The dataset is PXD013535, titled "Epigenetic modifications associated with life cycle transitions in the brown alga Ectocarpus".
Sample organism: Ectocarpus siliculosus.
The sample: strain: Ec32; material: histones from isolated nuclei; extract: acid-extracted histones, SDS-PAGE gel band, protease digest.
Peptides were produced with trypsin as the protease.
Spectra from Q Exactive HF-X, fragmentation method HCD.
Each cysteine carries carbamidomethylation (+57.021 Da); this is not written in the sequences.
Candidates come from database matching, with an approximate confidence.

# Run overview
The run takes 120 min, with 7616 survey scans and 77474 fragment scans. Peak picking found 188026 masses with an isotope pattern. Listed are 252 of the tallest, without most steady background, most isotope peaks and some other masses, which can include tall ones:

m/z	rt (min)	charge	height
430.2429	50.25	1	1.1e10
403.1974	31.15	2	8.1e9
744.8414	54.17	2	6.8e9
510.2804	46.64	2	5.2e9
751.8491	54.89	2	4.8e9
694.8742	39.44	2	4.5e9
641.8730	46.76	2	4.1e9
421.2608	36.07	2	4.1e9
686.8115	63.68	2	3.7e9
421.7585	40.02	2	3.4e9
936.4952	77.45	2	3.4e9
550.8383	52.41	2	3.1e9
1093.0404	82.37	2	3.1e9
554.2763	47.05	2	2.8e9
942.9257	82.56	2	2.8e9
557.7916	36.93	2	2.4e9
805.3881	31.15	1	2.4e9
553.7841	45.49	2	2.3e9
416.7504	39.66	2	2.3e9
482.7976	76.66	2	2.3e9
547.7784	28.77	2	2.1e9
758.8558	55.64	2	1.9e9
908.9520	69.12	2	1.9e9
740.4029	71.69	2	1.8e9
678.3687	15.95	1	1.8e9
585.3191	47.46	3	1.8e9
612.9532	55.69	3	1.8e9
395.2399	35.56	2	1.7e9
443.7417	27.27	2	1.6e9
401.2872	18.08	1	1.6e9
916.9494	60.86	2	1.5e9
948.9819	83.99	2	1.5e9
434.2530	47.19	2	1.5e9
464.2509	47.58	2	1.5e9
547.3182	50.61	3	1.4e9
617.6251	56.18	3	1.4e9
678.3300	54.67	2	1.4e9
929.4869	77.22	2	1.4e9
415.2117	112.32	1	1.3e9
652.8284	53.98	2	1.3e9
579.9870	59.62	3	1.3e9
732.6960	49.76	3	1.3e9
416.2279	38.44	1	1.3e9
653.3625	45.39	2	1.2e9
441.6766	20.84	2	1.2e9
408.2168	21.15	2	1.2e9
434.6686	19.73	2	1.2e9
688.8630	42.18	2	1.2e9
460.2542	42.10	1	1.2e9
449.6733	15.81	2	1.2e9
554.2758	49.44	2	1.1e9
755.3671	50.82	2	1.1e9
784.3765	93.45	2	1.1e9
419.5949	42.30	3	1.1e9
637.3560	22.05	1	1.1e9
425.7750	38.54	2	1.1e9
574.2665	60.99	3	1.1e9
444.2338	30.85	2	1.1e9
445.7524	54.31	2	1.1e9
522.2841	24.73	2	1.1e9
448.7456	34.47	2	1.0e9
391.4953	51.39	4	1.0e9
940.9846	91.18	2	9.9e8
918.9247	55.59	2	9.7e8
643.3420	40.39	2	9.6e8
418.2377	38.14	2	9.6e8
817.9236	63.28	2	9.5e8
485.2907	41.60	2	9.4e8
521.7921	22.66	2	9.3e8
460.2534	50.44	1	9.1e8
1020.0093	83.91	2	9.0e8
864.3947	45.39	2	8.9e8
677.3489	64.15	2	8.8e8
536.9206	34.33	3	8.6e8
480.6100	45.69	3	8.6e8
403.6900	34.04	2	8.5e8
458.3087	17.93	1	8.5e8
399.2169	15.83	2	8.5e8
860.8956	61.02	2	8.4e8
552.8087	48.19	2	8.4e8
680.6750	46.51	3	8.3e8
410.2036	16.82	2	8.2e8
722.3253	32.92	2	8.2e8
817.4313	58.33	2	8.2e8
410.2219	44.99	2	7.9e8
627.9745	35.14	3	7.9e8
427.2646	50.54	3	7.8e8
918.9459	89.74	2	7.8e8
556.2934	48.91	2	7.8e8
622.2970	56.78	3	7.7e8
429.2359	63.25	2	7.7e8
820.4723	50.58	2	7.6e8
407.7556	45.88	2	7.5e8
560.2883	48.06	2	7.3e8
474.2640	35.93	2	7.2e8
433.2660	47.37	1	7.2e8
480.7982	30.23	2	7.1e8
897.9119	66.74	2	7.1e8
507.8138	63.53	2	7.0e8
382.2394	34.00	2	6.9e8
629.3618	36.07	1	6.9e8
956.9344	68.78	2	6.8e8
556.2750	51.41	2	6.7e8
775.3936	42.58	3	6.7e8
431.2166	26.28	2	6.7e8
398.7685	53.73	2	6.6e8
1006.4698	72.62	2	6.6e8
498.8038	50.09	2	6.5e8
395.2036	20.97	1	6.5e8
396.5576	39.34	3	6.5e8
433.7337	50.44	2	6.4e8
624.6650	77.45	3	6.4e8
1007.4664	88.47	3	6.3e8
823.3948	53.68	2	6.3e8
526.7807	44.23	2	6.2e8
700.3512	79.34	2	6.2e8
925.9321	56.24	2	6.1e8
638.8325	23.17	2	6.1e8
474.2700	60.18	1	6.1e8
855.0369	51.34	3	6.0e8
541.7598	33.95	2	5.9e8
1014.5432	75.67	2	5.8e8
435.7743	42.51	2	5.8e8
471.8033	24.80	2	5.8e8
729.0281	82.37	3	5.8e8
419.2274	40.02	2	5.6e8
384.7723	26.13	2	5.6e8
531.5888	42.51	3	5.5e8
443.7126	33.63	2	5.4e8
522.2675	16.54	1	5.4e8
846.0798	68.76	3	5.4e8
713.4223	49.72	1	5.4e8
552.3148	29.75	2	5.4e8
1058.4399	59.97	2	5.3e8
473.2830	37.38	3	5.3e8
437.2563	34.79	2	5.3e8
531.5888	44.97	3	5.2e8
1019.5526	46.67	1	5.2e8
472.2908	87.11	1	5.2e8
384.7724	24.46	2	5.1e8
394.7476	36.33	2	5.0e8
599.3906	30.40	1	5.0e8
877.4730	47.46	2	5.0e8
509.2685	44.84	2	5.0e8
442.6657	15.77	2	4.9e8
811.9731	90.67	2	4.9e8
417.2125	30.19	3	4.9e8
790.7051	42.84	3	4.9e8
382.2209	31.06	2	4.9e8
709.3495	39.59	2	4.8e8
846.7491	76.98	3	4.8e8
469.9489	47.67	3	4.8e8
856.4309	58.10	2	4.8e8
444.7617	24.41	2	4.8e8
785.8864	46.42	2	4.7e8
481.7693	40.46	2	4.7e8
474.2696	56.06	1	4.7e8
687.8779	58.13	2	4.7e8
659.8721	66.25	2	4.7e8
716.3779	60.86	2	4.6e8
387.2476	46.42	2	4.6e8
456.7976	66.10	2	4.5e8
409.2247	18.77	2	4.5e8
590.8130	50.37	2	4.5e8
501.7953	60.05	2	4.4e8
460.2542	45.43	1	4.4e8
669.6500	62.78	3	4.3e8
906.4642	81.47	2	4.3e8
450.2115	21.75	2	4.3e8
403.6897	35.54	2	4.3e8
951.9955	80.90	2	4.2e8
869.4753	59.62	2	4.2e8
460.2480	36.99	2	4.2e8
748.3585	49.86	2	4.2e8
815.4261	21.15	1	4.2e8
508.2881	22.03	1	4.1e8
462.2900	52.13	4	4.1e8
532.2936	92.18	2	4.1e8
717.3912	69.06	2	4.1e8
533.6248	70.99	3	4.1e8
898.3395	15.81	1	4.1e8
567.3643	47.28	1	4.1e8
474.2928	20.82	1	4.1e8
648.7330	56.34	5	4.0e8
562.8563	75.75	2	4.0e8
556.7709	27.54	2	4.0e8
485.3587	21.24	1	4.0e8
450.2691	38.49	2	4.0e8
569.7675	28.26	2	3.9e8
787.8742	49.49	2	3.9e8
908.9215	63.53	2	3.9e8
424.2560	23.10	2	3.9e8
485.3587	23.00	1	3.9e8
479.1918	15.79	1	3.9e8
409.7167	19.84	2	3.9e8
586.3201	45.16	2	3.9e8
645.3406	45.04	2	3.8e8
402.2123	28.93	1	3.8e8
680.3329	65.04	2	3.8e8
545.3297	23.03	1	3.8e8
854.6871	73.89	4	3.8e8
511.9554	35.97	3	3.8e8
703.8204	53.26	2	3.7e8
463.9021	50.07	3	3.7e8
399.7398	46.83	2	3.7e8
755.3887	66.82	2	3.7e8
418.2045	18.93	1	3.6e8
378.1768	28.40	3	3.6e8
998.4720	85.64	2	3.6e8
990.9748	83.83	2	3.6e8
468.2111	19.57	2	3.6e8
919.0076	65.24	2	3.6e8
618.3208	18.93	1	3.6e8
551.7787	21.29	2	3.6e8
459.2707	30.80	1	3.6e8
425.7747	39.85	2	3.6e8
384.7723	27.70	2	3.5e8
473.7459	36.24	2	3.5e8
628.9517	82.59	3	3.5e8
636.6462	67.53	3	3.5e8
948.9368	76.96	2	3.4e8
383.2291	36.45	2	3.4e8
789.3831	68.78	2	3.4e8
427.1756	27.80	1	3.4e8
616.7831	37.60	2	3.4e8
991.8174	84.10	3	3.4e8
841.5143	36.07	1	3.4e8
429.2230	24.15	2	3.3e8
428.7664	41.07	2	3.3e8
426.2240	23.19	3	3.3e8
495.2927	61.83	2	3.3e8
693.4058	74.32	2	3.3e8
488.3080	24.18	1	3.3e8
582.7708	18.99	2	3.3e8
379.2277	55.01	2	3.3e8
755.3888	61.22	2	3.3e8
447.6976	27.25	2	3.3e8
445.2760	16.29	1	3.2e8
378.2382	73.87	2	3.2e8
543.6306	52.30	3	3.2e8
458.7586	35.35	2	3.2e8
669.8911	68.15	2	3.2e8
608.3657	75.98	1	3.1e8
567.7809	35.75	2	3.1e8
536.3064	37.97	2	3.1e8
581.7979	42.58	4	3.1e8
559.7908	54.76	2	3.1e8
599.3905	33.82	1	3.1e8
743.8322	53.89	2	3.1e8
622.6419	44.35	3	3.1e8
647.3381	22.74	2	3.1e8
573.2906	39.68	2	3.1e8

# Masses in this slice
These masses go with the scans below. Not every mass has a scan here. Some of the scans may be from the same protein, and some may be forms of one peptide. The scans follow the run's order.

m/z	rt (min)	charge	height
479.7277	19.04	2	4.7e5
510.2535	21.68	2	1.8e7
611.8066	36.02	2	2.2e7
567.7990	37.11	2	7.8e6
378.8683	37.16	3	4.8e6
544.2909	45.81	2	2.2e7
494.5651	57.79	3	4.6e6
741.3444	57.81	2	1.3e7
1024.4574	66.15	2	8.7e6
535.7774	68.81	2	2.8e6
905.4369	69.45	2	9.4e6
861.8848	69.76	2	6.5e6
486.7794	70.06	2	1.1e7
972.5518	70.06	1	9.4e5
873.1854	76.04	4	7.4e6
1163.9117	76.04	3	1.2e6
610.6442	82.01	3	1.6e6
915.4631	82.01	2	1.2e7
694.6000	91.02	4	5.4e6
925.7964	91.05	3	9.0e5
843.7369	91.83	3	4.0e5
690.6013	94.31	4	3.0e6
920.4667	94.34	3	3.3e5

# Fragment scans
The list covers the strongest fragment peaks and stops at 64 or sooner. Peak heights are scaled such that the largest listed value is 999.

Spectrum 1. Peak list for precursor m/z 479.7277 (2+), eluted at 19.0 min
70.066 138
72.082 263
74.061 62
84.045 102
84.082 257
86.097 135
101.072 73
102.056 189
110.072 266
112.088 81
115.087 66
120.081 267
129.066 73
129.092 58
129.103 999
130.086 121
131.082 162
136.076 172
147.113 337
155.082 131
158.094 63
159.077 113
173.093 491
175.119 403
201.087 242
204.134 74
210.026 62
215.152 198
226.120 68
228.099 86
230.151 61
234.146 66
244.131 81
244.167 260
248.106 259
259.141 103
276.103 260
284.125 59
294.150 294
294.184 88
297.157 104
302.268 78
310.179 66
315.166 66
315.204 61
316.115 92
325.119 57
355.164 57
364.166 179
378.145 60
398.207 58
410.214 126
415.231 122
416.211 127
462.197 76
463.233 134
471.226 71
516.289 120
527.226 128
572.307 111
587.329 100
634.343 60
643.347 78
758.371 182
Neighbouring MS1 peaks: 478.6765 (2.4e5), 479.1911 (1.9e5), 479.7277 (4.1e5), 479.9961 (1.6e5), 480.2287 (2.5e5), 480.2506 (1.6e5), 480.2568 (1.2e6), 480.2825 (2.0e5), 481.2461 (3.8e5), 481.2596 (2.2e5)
Ranked matches:
  AEDAGEAAPK [very strong, 99%]
Ion assignments:
immonium P: 70.066
immonium E-H2O: 84.045
immonium K-NH3: 84.082
immonium E: 102.056
y1-H2O: 129.103
y1-NH3: 130.086
y1: 147.113
a2: 173.093
b2: 201.087
y2: 244.167
y3: 315.204
b3: 316.115
y6: 572.307
y7: 643.347
y8: 758.371

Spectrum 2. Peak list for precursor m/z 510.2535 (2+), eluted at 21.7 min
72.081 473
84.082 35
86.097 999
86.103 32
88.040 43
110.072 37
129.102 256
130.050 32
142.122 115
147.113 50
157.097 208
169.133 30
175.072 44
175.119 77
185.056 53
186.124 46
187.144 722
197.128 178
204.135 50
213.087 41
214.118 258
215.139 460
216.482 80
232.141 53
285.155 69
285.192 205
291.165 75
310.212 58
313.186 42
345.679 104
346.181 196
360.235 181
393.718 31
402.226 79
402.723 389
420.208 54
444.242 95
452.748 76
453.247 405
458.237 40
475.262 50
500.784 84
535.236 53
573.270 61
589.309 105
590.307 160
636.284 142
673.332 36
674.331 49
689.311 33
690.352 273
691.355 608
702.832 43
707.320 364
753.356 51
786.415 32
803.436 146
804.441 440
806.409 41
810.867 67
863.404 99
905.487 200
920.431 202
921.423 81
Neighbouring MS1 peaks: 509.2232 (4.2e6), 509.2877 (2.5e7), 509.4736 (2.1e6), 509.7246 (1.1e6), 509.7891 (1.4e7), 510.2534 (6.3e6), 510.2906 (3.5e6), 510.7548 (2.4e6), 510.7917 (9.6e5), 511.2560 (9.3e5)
Ranked matches:
  VGGVATDESGK [very strong, 99%]
Ion assignments:
immonium V: 72.081
immonium K-NH3: 84.082
immonium D: 88.040
a2: 129.102
y1: 147.113
b2: 157.097
a3: 186.124
y2: 204.135
b3: 214.118
GGVA internal: 285.155
a4: 285.192
y3: 291.165
b4: 313.186
y4: 420.208
y5: 535.236
y6: 636.284
y7-H2O: 689.311
y7: 707.320
y9: 863.404
y10: 920.431

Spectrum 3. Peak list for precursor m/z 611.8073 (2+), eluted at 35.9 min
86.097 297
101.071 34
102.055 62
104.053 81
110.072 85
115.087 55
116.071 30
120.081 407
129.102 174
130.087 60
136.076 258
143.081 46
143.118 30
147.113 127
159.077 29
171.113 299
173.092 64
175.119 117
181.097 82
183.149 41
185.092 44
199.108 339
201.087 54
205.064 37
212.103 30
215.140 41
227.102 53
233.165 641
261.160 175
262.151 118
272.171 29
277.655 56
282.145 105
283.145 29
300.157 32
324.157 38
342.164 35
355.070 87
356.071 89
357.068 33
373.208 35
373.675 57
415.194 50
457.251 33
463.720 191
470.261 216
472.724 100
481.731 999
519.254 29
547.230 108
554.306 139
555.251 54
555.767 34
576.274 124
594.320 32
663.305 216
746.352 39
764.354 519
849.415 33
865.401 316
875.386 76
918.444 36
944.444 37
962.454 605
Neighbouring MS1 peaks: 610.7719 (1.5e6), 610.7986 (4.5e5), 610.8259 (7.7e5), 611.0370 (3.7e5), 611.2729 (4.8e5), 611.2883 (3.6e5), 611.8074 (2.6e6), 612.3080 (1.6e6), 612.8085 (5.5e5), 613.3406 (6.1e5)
Ranked matches:
  LFPTTSGQESR [very strong, 99%]
Ion assignments:
immonium L/I: 86.097
immonium Q: 101.071
immonium E: 102.055
immonium F: 120.081
PT-CO internal: 171.113
y1: 175.119
PT-H2O internal: 181.097
PT internal: 199.108
a2: 233.165
b2: 261.160
y2: 262.151
PTT-H2O internal: 282.145
PTT internal: 300.157
y7-H2O^2+: 373.675
y9-H2O^2+: 472.724
y9^2+: 481.731
y4: 519.254
y5: 576.274
y6: 663.305
y7: 764.354
y8: 865.401
b9-NH3: 944.444
y9: 962.454

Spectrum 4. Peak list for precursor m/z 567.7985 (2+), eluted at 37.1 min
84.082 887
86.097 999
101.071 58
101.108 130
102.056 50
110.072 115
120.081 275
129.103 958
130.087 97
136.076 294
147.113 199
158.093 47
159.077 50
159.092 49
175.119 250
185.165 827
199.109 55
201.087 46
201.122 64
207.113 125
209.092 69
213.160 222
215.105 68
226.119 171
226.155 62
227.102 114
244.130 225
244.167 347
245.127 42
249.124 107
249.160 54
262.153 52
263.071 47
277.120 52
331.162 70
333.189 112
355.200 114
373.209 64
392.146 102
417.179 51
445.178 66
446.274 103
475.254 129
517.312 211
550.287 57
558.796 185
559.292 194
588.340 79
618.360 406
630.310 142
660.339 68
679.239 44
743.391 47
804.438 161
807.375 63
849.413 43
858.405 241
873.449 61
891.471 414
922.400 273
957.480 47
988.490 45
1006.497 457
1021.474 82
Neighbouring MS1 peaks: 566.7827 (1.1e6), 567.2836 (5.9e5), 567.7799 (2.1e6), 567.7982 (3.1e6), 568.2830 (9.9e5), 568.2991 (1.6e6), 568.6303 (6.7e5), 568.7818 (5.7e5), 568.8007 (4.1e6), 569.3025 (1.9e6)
Ranked matches:
  KDSWTALASR [very strong, 99%]
Ion assignments:
immonium K-NH3: 84.082
immonium L/I: 86.097
a1: 101.108
y1-NH3: 158.093
immonium W: 159.092
y1: 175.119
b2-H2O: 226.119
b2-NH3: 227.102
b2: 244.130
y2-NH3: 245.127
y2: 262.153
b3: 331.162
y3: 333.189
y4: 446.274
y5: 517.312
prec-H2O^2+: 558.796
prec-NH3^2+: 559.292
y6: 618.360
y7: 804.438
b8: 873.449
y8: 891.471
y9-H2O: 988.490
y9: 1006.497

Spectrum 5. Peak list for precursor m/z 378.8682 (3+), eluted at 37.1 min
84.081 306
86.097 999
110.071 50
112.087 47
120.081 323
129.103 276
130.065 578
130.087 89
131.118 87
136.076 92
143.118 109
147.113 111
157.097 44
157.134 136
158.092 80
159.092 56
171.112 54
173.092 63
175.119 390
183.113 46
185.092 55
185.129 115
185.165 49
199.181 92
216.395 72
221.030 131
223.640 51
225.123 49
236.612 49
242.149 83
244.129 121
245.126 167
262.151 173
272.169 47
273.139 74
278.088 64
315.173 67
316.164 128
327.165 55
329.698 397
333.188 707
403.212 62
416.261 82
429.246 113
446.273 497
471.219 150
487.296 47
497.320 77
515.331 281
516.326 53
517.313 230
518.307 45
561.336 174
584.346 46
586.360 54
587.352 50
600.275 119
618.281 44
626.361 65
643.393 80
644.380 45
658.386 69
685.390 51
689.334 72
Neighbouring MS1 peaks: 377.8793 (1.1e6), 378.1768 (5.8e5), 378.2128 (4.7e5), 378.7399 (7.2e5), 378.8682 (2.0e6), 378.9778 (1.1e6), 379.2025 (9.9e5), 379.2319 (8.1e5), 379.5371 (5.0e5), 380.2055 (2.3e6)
Same neutral mass as scan 4, in a different charge state and at about the same time. The peaks in common include scan 4's b2, y1, y2, y3, y4 and y5.
Ranked matches:
  KDSWTALASR [very strong, 99%]
Ion assignments:
immonium K-NH3: 84.081
immonium L/I: 86.097
immonium R-NH3: 112.087
AL-CO internal: 157.134
y1-NH3: 158.092
immonium W: 159.092
TA internal: 173.092
y1: 175.119
AL internal: 185.129
y4^2+: 223.640
b2: 244.129
y2-NH3: 245.126
y2: 262.151
y3-H2O: 315.173
y3-NH3: 316.164
y3: 333.188
y4-NH3: 429.246
y4: 446.273
y5: 517.313
b5-H2O: 600.275
b5: 618.281

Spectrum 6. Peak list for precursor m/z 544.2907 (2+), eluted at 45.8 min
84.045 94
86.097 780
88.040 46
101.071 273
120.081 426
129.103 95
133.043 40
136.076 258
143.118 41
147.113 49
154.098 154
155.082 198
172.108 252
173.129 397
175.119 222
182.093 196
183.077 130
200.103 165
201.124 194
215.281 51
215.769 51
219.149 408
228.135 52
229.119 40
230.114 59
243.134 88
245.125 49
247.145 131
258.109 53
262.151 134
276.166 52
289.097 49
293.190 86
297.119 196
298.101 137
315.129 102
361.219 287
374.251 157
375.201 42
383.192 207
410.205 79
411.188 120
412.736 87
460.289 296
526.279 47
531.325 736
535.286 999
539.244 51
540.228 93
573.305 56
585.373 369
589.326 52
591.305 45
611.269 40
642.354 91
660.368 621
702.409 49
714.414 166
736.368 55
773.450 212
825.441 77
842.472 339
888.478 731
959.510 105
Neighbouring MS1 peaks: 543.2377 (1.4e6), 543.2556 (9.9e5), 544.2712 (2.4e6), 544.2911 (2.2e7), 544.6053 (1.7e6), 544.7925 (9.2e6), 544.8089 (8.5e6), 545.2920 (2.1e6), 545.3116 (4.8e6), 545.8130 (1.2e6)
Ranked matches:
  QADLEAVVSR [very strong, 99%]
Ion assignments:
immonium E-H2O: 84.045
immonium L/I: 86.097
immonium D: 88.040
a1: 101.071
a2: 172.108
y1: 175.119
b2-H2O: 182.093
b2-NH3: 183.077
b2: 200.103
DL-CO internal: 201.124
DL internal: 229.119
LE internal: 243.134
y2-NH3: 245.125
y2: 262.151
b3-H2O: 297.119
b3-NH3: 298.101
b3: 315.129
y3: 361.219
b4-H2O: 410.205
b4-NH3: 411.188
y4: 460.289
y5: 531.325
prec-H2O^2+: 535.286
b5-H2O: 539.244
b5-NH3: 540.228
b6-NH3: 611.269
y6-H2O: 642.354
y6: 660.368
y7: 773.450
y8: 888.478
y9: 959.510

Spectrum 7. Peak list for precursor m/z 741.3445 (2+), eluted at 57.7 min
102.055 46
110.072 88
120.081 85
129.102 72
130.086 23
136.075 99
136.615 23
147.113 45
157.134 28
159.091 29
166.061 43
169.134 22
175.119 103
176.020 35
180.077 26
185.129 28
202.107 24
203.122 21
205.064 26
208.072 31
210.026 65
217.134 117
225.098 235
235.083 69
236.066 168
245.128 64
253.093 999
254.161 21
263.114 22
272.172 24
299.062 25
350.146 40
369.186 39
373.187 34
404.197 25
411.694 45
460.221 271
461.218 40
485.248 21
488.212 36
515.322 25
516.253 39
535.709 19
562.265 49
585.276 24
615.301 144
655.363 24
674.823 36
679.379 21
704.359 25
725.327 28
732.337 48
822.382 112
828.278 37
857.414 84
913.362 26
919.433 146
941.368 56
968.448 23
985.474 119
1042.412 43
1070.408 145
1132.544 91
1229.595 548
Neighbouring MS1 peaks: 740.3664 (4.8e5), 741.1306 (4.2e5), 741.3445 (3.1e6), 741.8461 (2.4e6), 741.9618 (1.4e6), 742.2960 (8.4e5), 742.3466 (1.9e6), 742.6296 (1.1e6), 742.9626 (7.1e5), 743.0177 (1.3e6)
Ranked matches:
  DHPFQDSGLFYR [very strong, 99%]
Ion assignments:
immonium H: 110.072
immonium F: 120.081
immonium Y: 136.075
y1: 175.119
PF-CO internal: 217.134
a2: 225.098
b2-H2O: 235.083
PF internal: 245.128
b2: 253.093
b3: 350.146
PFQ internal: 373.187
y3: 485.248
PFQD internal: 488.212
y10^2+: 615.301
y11-H2O^2+: 674.823
prec-H2O^2+: 732.337
y7: 857.414
y8-NH3: 968.448
y8: 985.474
y9: 1132.544
y10: 1229.595

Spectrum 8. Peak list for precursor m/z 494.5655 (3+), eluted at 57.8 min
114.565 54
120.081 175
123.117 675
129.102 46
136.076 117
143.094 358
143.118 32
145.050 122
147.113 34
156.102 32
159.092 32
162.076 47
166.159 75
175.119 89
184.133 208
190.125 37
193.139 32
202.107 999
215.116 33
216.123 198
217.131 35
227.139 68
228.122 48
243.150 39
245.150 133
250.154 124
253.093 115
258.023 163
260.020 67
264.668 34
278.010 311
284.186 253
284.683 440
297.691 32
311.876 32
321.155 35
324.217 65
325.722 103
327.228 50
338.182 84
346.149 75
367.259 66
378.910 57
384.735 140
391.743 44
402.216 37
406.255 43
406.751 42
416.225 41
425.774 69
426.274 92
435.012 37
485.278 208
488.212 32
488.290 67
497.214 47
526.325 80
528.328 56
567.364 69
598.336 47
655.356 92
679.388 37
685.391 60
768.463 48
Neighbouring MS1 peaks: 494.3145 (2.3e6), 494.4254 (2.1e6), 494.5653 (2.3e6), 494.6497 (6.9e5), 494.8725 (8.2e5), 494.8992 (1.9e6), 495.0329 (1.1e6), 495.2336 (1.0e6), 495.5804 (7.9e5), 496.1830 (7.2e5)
Ranked matches:
  DHPFQDSGLFYR [strong, 90%]
Ion assignments:
immonium F: 120.081
immonium Y: 136.076
y1: 175.119
b2: 253.093
y2-NH3: 321.155
y2: 338.182
b4: 497.214
y4: 598.336
y5: 655.356

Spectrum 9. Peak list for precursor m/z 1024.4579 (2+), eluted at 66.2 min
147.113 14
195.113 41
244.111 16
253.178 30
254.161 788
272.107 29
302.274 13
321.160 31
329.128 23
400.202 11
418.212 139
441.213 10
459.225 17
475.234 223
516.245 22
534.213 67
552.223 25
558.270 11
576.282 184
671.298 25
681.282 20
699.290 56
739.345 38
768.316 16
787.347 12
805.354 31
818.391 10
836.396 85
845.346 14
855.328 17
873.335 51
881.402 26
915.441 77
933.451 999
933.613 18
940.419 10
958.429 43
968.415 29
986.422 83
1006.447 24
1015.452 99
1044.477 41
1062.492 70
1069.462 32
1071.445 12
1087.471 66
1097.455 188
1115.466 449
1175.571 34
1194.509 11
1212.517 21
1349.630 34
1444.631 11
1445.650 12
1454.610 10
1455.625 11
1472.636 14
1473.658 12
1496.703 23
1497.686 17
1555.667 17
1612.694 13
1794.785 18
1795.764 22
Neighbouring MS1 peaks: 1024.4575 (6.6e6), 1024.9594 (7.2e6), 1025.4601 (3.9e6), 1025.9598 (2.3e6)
Ranked matches: not identified

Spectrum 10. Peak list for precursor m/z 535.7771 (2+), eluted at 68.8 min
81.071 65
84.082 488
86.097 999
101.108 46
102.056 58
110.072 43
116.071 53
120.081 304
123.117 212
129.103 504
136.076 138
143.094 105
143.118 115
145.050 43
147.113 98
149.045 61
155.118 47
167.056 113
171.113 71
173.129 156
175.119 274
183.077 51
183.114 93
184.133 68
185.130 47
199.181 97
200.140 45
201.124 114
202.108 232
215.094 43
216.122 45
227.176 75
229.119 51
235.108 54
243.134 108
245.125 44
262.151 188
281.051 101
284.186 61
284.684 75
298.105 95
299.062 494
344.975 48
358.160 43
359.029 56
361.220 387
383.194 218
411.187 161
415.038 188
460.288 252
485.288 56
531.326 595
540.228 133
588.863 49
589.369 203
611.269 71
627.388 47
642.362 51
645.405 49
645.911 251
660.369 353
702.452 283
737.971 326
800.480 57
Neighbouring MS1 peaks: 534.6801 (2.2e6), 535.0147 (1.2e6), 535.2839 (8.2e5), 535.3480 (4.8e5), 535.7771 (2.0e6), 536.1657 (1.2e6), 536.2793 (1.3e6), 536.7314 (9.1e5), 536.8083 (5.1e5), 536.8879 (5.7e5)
Against scan 6, this peptide measures about 17.03 Da lighter. The peaks in common include scan 6's y1, y2, y3, y4, y5 and y6. Shifted by that mass: that scan's b2 to 183.077, b3 to 298.105.
Ranked matches:
  (-17.03)-QADLEAVVSR [very strong, 99%]
Ion assignments:
immonium L/I: 86.097
immonium E: 102.056
y1: 175.119
b2: 183.077
y2-NH3: 245.125
y2: 262.151
b3: 298.105
DLE internal: 358.160
y3: 361.220
a4: 383.194
b4: 411.187
y4: 460.288
y5: 531.326
b5: 540.228
b6: 611.269
y6-H2O: 642.362
y6: 660.369

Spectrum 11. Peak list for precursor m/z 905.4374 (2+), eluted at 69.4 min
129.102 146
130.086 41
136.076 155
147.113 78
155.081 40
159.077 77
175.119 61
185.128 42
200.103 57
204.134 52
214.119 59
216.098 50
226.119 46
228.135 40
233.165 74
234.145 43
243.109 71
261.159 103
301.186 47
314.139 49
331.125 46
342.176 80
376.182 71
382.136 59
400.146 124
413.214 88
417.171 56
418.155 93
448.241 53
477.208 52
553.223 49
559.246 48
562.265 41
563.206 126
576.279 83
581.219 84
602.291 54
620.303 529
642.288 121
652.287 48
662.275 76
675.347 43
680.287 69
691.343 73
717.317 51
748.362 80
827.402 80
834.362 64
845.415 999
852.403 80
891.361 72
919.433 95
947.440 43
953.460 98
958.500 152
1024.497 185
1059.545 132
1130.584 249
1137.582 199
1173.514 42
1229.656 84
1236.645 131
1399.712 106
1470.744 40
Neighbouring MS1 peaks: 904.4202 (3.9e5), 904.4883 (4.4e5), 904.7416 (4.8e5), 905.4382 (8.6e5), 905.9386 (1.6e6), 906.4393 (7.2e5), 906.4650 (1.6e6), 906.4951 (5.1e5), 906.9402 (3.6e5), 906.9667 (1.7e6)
Ranked matches:
  SAGSDYVATLPGAPFGDGK [very strong, 99%]
Ion assignments:
y1-H2O: 129.102
y1-NH3: 130.086
immonium Y: 136.076
y1: 147.113
PG internal: 155.081
b2: 159.077
y2: 204.134
b3: 216.098
PGA internal: 226.119
AGSD internal: 331.125
y4: 376.182
b5-H2O: 400.146
b5: 418.155
a6: 553.223
b6-H2O: 563.206
b6: 581.219
y6-H2O: 602.291
y6: 620.303
b7-H2O: 662.275
b7: 680.287
y7: 691.343
y8: 748.362
y9-H2O: 827.402
b9-H2O: 834.362
y9: 845.415
b10-H2O: 947.440
y10: 958.500
y11: 1059.545
y12: 1130.584
y13: 1229.656

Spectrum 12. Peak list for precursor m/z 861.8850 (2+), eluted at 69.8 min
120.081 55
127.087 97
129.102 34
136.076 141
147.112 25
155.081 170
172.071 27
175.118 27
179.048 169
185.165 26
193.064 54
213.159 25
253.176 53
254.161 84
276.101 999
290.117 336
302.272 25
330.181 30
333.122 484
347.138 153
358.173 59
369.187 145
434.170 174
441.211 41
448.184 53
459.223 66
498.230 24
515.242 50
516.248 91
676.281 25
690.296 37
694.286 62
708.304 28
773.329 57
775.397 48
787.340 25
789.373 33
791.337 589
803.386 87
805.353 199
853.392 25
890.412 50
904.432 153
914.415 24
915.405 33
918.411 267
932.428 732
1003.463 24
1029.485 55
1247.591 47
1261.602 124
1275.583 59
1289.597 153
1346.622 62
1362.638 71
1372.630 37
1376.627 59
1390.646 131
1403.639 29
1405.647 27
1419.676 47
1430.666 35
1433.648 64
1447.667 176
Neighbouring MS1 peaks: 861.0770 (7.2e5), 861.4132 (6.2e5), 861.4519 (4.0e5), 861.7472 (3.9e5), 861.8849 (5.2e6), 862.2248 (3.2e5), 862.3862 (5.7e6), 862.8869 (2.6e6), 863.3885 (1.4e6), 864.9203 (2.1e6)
Ranked matches:
  GNASGDAFTFFTSSDAK [weak, 55%]
  something else [weak, 45%]
Ion assignments:
immonium F: 120.081
y1-H2O: 129.102
y1: 147.112
b2: 172.071
y9: 1003.463
y13-NH3: 1376.627

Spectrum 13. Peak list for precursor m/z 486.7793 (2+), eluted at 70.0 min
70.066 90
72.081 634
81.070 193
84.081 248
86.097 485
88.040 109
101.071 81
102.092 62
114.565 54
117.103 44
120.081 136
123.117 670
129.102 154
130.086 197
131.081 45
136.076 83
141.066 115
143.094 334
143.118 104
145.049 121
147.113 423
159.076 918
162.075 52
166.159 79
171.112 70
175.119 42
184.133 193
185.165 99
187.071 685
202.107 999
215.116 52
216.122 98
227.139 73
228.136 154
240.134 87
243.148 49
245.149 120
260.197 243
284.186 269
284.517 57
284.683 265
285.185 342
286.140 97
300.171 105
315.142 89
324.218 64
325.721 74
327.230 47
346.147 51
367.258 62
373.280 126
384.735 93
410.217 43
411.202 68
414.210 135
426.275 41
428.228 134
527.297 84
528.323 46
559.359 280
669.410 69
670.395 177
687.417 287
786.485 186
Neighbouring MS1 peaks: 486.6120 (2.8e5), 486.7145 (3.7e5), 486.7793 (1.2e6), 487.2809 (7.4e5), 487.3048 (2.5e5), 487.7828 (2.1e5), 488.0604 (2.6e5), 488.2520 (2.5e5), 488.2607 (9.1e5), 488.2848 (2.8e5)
Ranked matches:
  DAVQWLIK [very strong, 99%]
Ion assignments:
immonium V: 72.081
immonium K-NH3: 84.081
immonium L/I: 86.097
a1: 88.040
immonium Q: 101.071
y1-H2O: 129.102
y1-NH3: 130.086
AV-CO internal: 143.118
y1: 147.113
a2: 159.076
AV internal: 171.112
b2: 187.071
VQ internal: 228.136
y2: 260.197
b3: 286.140
WL internal: 300.171
QW internal: 315.142
y3: 373.280
VQW internal: 414.210
QWL internal: 428.228
VQWL internal: 527.297
y4: 559.359
y5-NH3: 670.395
y5: 687.417
y6: 786.485

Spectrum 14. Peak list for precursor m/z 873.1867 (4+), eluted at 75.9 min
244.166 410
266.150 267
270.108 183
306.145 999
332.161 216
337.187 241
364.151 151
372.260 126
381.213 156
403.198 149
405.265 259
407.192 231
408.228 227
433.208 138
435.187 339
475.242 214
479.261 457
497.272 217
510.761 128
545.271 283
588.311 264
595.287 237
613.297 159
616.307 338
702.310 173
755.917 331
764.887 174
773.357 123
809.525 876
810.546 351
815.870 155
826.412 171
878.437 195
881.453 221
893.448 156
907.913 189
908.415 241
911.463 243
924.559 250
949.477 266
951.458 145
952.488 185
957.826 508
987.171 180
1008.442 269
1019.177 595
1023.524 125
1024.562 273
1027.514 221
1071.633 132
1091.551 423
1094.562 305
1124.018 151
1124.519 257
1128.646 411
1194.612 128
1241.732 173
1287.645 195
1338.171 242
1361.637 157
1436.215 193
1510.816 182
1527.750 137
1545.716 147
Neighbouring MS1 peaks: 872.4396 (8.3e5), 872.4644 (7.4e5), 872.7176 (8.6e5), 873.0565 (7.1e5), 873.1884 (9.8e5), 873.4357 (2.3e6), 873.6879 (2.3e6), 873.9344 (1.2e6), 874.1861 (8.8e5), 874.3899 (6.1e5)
Ranked matches:
  AYAEPSPVTGEGGLRDEYSPGDLGFDPLNLKPK [strong, 90%]
Ion assignments:
y2: 244.166
PGD internal: 270.108
b3: 306.145
YAE internal: 364.151
y3: 372.260
PSPV internal: 381.213
y7^2+: 405.265
a4: 407.192
DLGF internal: 433.208
b4: 435.187
y14^2+: 755.917
y7: 809.525
y8: 924.559
y27^3+: 957.826
y29^3+: 1019.177
y10: 1128.646
y22^2+: 1194.612
y11: 1241.732
y24^2+: 1287.645
y25^2+: 1338.171
y14: 1510.816

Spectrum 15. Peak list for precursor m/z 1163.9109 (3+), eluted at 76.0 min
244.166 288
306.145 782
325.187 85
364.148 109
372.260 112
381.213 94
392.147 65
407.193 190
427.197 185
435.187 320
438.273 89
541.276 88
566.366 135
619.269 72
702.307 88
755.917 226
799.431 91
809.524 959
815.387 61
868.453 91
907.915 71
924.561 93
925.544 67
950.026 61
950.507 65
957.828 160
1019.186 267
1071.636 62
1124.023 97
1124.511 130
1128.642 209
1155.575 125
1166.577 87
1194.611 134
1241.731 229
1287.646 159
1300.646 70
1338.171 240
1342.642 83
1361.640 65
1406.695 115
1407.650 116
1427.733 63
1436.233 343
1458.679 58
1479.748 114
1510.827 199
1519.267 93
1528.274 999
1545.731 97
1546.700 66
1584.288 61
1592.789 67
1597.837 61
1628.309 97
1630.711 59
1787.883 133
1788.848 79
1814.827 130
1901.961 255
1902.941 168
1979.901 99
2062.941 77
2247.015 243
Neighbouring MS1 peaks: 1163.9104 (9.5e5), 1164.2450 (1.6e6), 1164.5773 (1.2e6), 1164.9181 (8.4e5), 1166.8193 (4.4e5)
The same neutral mass as scan 14, at another charge and at about the same time. Shared peaks include scan 14's y8, y10, y11, y14, y14^2+, y22^2+, y24^2+ and y25^2+.
Ranked matches:
  AYAEPSPVTGEGGLRDEYSPGDLGFDPLNLKPK [very strong, 99%]
Ion assignments:
y2: 244.166
b3: 306.145
PLN internal: 325.187
YAE internal: 364.148
y3: 372.260
PSPV internal: 381.213
a4: 407.193
b4: 435.187
PLNL internal: 438.273
PLNLK internal: 566.366
b6: 619.269
y14^2+: 755.917
y15^2+: 799.431
y7: 809.524
b8: 815.387
y8: 924.561
y10: 1128.642
y22^2+: 1194.611
y11: 1241.731
y24^2+: 1287.646
y25^2+: 1338.171
y27^2+: 1436.233
y28^2+: 1479.748
y14: 1510.827
y29-H2O^2+: 1519.267
y29^2+: 1528.274
y30-NH3^2+: 1584.288
y30^2+: 1592.789
y31^2+: 1628.309
b19: 1979.901

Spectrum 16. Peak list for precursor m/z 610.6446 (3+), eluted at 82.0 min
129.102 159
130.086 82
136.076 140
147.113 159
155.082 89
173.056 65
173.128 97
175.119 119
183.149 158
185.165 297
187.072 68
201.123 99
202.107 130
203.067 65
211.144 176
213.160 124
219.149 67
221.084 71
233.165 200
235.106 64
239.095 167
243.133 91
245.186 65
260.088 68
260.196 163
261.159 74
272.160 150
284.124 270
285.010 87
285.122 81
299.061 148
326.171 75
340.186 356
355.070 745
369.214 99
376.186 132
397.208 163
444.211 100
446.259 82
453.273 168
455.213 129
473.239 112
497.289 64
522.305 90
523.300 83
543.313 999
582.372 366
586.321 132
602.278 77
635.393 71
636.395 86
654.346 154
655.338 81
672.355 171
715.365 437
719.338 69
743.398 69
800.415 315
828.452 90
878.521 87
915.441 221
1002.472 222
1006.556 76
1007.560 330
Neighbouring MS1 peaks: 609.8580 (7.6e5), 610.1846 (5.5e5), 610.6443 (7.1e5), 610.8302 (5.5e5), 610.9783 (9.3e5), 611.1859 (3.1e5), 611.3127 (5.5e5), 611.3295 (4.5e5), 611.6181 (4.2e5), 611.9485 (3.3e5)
Ranked matches:
  IFDPLELSDGAEPGEIK [very strong, 99%]
Ion assignments:
y1-H2O: 129.102
y1-NH3: 130.086
y1: 147.113
a2: 233.165
SDG internal: 260.088
y2: 260.196
b2: 261.159
y5^2+: 272.160
EPG internal: 284.124
DPL internal: 326.171
PLE internal: 340.186
b3: 376.186
PGEI internal: 397.208
y4: 446.259
PLEL internal: 453.273
DPLE internal: 455.213
b4: 473.239
y5: 543.313
b5: 586.321
y6-H2O: 654.346
y6: 672.355
b6: 715.365
y7: 743.398
y8: 800.415
b7: 828.452
y9: 915.441
y10: 1002.472

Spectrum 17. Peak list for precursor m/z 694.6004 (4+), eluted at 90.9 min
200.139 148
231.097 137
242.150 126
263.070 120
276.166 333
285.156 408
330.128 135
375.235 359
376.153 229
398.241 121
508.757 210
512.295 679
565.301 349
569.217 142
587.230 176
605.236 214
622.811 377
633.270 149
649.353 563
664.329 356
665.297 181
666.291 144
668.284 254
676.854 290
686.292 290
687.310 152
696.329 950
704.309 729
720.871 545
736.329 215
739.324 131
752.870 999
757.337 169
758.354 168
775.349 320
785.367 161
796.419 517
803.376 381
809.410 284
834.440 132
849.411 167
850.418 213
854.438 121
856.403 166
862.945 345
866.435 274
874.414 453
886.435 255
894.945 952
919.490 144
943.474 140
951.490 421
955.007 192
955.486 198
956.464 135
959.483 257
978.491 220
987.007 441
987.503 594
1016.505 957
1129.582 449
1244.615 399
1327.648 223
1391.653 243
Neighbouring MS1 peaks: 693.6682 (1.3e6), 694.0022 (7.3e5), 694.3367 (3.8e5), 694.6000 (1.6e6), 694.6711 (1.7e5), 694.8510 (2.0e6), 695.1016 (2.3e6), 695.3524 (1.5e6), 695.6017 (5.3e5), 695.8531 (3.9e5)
Ranked matches:
  VSSTEEAVALGNLLM(+15.99)DLGYFHHVTR [very strong, 99%]
Ion assignments:
TE internal: 231.097
AVA internal: 242.150
M(+15.99)D internal: 263.070
y2: 276.166
LGN internal: 285.156
EEA internal: 330.128
y3: 375.235
LM(+15.99)D internal: 376.153
LGNL internal: 398.241
y8^2+: 508.757
y4: 512.295
y9^2+: 565.301
y10^2+: 622.811
b6: 633.270
y5: 649.353
y11-CH4SO^2+: 664.329
b7-H2O: 686.292
y11^2+: 696.329
b7: 704.309
y12-CH4SO^2+: 720.871
y12^2+: 752.870
b8-H2O: 785.367
y6: 796.419
b8: 803.376
y13^2+: 809.410
y14-CH4SO^2+: 834.440
b9-H2O: 856.403
y15-CH4SO^2+: 862.945
y14^2+: 866.435
b9: 874.414
y15-NH3^2+: 886.435
y15^2+: 894.945
y16-CH4SO^2+: 919.490
y16^2+: 951.490
y17-CH4SO^2+: 955.007
y7: 959.483
y17-NH3^2+: 978.491
y17^2+: 987.007
b10: 987.503
y8: 1016.505
y9: 1129.582
y10: 1244.615
y11-CH4SO: 1327.648
y11: 1391.653

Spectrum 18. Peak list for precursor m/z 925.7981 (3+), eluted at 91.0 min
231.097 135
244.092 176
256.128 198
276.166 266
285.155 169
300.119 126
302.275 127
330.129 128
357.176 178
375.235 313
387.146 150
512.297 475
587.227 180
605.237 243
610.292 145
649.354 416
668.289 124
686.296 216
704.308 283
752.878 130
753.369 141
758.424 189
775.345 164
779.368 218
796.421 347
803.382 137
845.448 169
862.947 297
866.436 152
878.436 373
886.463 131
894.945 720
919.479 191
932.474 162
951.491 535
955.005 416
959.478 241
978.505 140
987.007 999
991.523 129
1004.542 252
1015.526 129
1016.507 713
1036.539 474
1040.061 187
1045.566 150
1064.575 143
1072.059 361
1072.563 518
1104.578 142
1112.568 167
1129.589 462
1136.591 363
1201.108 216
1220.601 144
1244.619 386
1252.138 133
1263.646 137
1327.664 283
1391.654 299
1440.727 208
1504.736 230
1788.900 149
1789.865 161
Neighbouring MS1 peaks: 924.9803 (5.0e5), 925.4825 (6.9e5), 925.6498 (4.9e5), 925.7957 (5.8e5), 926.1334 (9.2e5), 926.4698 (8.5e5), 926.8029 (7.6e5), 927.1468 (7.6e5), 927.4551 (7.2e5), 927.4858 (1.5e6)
The same neutral mass as scan 17, in a different charge state and at about the same time. Shared peaks include that scan's y9, y10, y11, y12^2+, y14^2+, y15^2+, y16^2+ and y17^2+.
Ranked matches:
  VSSTEEAVALGNLLM(+15.99)DLGYFHHVTR [very strong, 99%]
Ion assignments:
TE internal: 231.097
b3-H2O: 256.128
y2: 276.166
LGN internal: 285.155
EEA internal: 330.129
b4-H2O: 357.176
y3: 375.235
y4: 512.297
y5: 649.354
b7-H2O: 686.296
b7: 704.308
y12^2+: 752.878
y6: 796.421
b8: 803.382
y15-CH4SO^2+: 862.947
y14^2+: 866.436
y15^2+: 894.945
y16^2+: 951.491
y17-CH4SO^2+: 955.005
y7: 959.478
y17-NH3^2+: 978.505
y17^2+: 987.007
y18-CH4SO^2+: 1004.542
y8: 1016.507
y18^2+: 1036.539
y19-CH4SO^2+: 1040.061
y19^2+: 1072.059
y19^2+ isotope: 1072.563
y20-CH4SO^2+: 1104.578
y9-NH3: 1112.568
y9: 1129.589
y20^2+: 1136.591
y21^2+: 1201.108
y10: 1244.619
y11-CH4SO: 1327.664
y11: 1391.654
y12: 1504.736
y15: 1788.900

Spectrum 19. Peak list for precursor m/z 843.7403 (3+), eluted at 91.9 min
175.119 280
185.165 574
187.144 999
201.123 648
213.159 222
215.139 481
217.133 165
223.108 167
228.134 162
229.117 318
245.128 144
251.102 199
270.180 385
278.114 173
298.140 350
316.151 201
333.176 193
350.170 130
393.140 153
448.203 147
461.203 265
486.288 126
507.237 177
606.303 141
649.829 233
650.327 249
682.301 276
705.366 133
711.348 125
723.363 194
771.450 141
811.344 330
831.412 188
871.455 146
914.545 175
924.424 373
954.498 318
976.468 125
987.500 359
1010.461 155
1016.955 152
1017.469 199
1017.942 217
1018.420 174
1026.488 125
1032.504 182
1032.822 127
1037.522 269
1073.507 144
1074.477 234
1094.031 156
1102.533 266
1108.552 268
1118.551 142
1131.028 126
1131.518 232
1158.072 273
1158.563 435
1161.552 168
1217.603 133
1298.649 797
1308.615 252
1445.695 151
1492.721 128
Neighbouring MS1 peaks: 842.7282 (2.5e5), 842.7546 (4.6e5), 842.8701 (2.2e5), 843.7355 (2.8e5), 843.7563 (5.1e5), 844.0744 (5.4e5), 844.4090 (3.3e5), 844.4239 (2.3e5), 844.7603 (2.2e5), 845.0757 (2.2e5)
Ranked matches:
  DISYVINYDFPVDGVENYIHR at M+1 [weak, 45%]
  DISYVIN(+0.98)YDFPVDGVENYIHR [weak, 45%]
Ion assignments for the leading candidate:
y1: 175.119
a2: 201.123
b2: 229.117
b3-H2O: 298.140
b3: 316.151
SYV internal: 350.170
NYD internal: 393.140
b4-H2O: 461.203
y11^2+: 649.829
y11^2+ isotope: 650.327
y12^2+: 723.363
y6: 831.412
y8: 987.500
y9: 1102.533
y11: 1298.649

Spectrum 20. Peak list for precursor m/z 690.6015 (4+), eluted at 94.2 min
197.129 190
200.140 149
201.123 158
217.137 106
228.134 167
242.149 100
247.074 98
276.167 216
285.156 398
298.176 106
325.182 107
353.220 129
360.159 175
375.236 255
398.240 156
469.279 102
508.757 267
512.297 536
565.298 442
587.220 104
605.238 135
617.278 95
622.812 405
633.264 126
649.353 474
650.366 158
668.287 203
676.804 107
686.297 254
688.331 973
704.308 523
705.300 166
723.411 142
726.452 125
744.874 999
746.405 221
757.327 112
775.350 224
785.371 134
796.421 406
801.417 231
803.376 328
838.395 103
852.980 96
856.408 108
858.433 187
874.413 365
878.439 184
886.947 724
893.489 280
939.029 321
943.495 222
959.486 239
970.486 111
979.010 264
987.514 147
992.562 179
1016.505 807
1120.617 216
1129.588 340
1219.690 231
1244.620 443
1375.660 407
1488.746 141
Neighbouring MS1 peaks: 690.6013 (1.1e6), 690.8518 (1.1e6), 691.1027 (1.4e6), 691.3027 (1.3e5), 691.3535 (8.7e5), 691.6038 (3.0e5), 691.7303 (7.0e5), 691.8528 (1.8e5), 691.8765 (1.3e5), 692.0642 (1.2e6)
Relative to scan 18, the neutral mass is about 16.00 Da lighter. The peaks in common include scan 18's y3, y4, y5, y6, y7, y8, y9 and y10. Moved by the same mass, divided by the ion's charge: that scan's y11 to 1375.660, y12 to 1488.746, y12^2+ to 744.874, y14^2+ to 858.433, y15^2+ to 886.947.
Ranked matches:
  VSSTEEAVALGNLLMDLGYFHHVTR [very strong, 99%]
Ion assignments:
NL-CO internal: 200.140
VT internal: 201.123
NL internal: 228.134
AVA internal: 242.149
MD internal: 247.074
y2: 276.167
LGN internal: 285.156
y5^2+: 325.182
LMD internal: 360.159
y3: 375.236
LGNL internal: 398.240
y8^2+: 508.757
y4: 512.297
y9^2+: 565.298
y10^2+: 622.812
b6: 633.264
y5: 649.353
b7-H2O: 686.297
y11^2+: 688.331
b7: 704.308
y12^2+: 744.874
b8-H2O: 785.371
y6: 796.421
y13^2+: 801.417
b8: 803.376
b9-H2O: 856.408
y14^2+: 858.433
b9: 874.413
y15-NH3^2+: 878.439
y15^2+: 886.947
y16^2+: 943.495
y7: 959.486
y17-NH3^2+: 970.486
y17^2+: 979.010
b10: 987.514
y8: 1016.505
y9: 1129.588
y10: 1244.620
y11: 1375.660
y12: 1488.746

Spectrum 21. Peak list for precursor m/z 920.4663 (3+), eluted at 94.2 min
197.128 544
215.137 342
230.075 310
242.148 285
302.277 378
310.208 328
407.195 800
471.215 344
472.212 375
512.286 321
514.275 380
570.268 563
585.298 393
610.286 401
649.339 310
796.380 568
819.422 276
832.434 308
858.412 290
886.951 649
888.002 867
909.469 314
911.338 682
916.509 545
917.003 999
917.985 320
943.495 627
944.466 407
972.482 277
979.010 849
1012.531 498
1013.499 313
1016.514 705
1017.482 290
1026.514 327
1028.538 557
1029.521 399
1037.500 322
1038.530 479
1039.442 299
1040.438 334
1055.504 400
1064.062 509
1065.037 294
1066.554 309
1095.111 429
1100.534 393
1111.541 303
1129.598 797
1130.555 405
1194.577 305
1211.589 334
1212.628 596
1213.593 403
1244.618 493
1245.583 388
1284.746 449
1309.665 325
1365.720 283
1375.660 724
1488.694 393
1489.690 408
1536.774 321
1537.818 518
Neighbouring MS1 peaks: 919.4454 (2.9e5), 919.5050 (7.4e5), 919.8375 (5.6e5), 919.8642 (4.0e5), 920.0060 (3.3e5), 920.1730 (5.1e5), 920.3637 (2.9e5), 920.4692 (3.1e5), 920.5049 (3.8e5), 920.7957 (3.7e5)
The same neutral mass as scan 20, at another charge and at about the same time. The peaks in common include that scan's y8, y9, y10, y11, y15^2+, y16^2+ and y17^2+.
Ranked matches:
  VSSTEEAVALGNLLMDLGYFHHVTR [strong, 90%]
Ion assignments:
y15^2+: 886.951
y16^2+: 943.495
y17^2+: 979.010
y8: 1016.514
b11-H2O: 1026.514
y18^2+: 1028.538
y19^2+: 1064.062
y9: 1129.598
y10: 1244.618
y11: 1375.660

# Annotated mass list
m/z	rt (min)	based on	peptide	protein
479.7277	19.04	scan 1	AEDAGEAAPK	RNA helicase (D8LF19)
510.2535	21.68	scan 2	VGGVATDESGK	DEP domain-containing protein (D7FIE7)
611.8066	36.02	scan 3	LFPTTSGQESR	DEP domain-containing protein (D7FIE7)
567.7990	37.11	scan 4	KDSWTALASR	DEP domain-containing protein (D7FIE7)
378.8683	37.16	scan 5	KDSWTALASR	DEP domain-containing protein (D7FIE7)
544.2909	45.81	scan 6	QADLEAVVSR	DEP domain-containing protein (D7FIE7)
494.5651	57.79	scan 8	DHPFQDSGLFYR	DEP domain-containing protein (D7FIE7)
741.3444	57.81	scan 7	DHPFQDSGLFYR	DEP domain-containing protein (D7FIE7)
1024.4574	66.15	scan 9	unassigned	-
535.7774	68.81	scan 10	(-17.03)-QADLEAVVSR	DEP domain-containing protein (D7FIE7)
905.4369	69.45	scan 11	SAGSDYVATLPGAPFGDGK	LHCP17
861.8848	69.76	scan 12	GNASGDAFTFFTSSDAK (uncertain)	RNA helicase (D8LF19), if the peptide is right
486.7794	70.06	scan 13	DAVQWLIK	DEP domain-containing protein (D7FIE7)
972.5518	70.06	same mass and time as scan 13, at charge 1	DAVQWLIK	DEP domain-containing protein (D7FIE7)
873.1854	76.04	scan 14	AYAEPSPVTGEGGLRDEYSPGDLGFDPLNLKPK	LHCP17
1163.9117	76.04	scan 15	AYAEPSPVTGEGGLRDEYSPGDLGFDPLNLKPK	LHCP17
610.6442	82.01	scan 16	IFDPLELSDGAEPGEIK	LHCP17
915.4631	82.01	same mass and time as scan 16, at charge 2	IFDPLELSDGAEPGEIK	LHCP17
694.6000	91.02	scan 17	VSSTEEAVALGNLLM(+15.99)DLGYFHHVTR	DEP domain-containing protein (D7FIE7)
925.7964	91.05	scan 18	VSSTEEAVALGNLLM(+15.99)DLGYFHHVTR	DEP domain-containing protein (D7FIE7)
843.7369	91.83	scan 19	DISYVINYDFPVDGVENYIHR at M+1 (uncertain)	RNA helicase (D8LF19)
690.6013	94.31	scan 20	VSSTEEAVALGNLLMDLGYFHHVTR	DEP domain-containing protein (D7FIE7)
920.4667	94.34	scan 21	VSSTEEAVALGNLLMDLGYFHHVTR	DEP domain-containing protein (D7FIE7)

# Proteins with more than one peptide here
- Scans 1 and 19: 2 peptides of RNA helicase (Esi_0014_0190, D8LF19). These scans cover residues 86-95 and 468-488 of its 572 residues. Scan 12 may belong here too.
- Scans 2, 3, 4, 5, 6, 7, 8, 10, 13, 17, 18, 20 and 21: 7 peptides of DEP domain-containing protein (Esi_0120_0001, D7FIE7). These scans cover residues 52-59, 64-100 and 107-148 of its 215 residues.
- Scans 11, 14, 15 and 16: 3 peptides of Light harvesting complex protein (LHCP17, D7G7S1). These scans cover residues 43-78 and 150-182 of its 221 residues.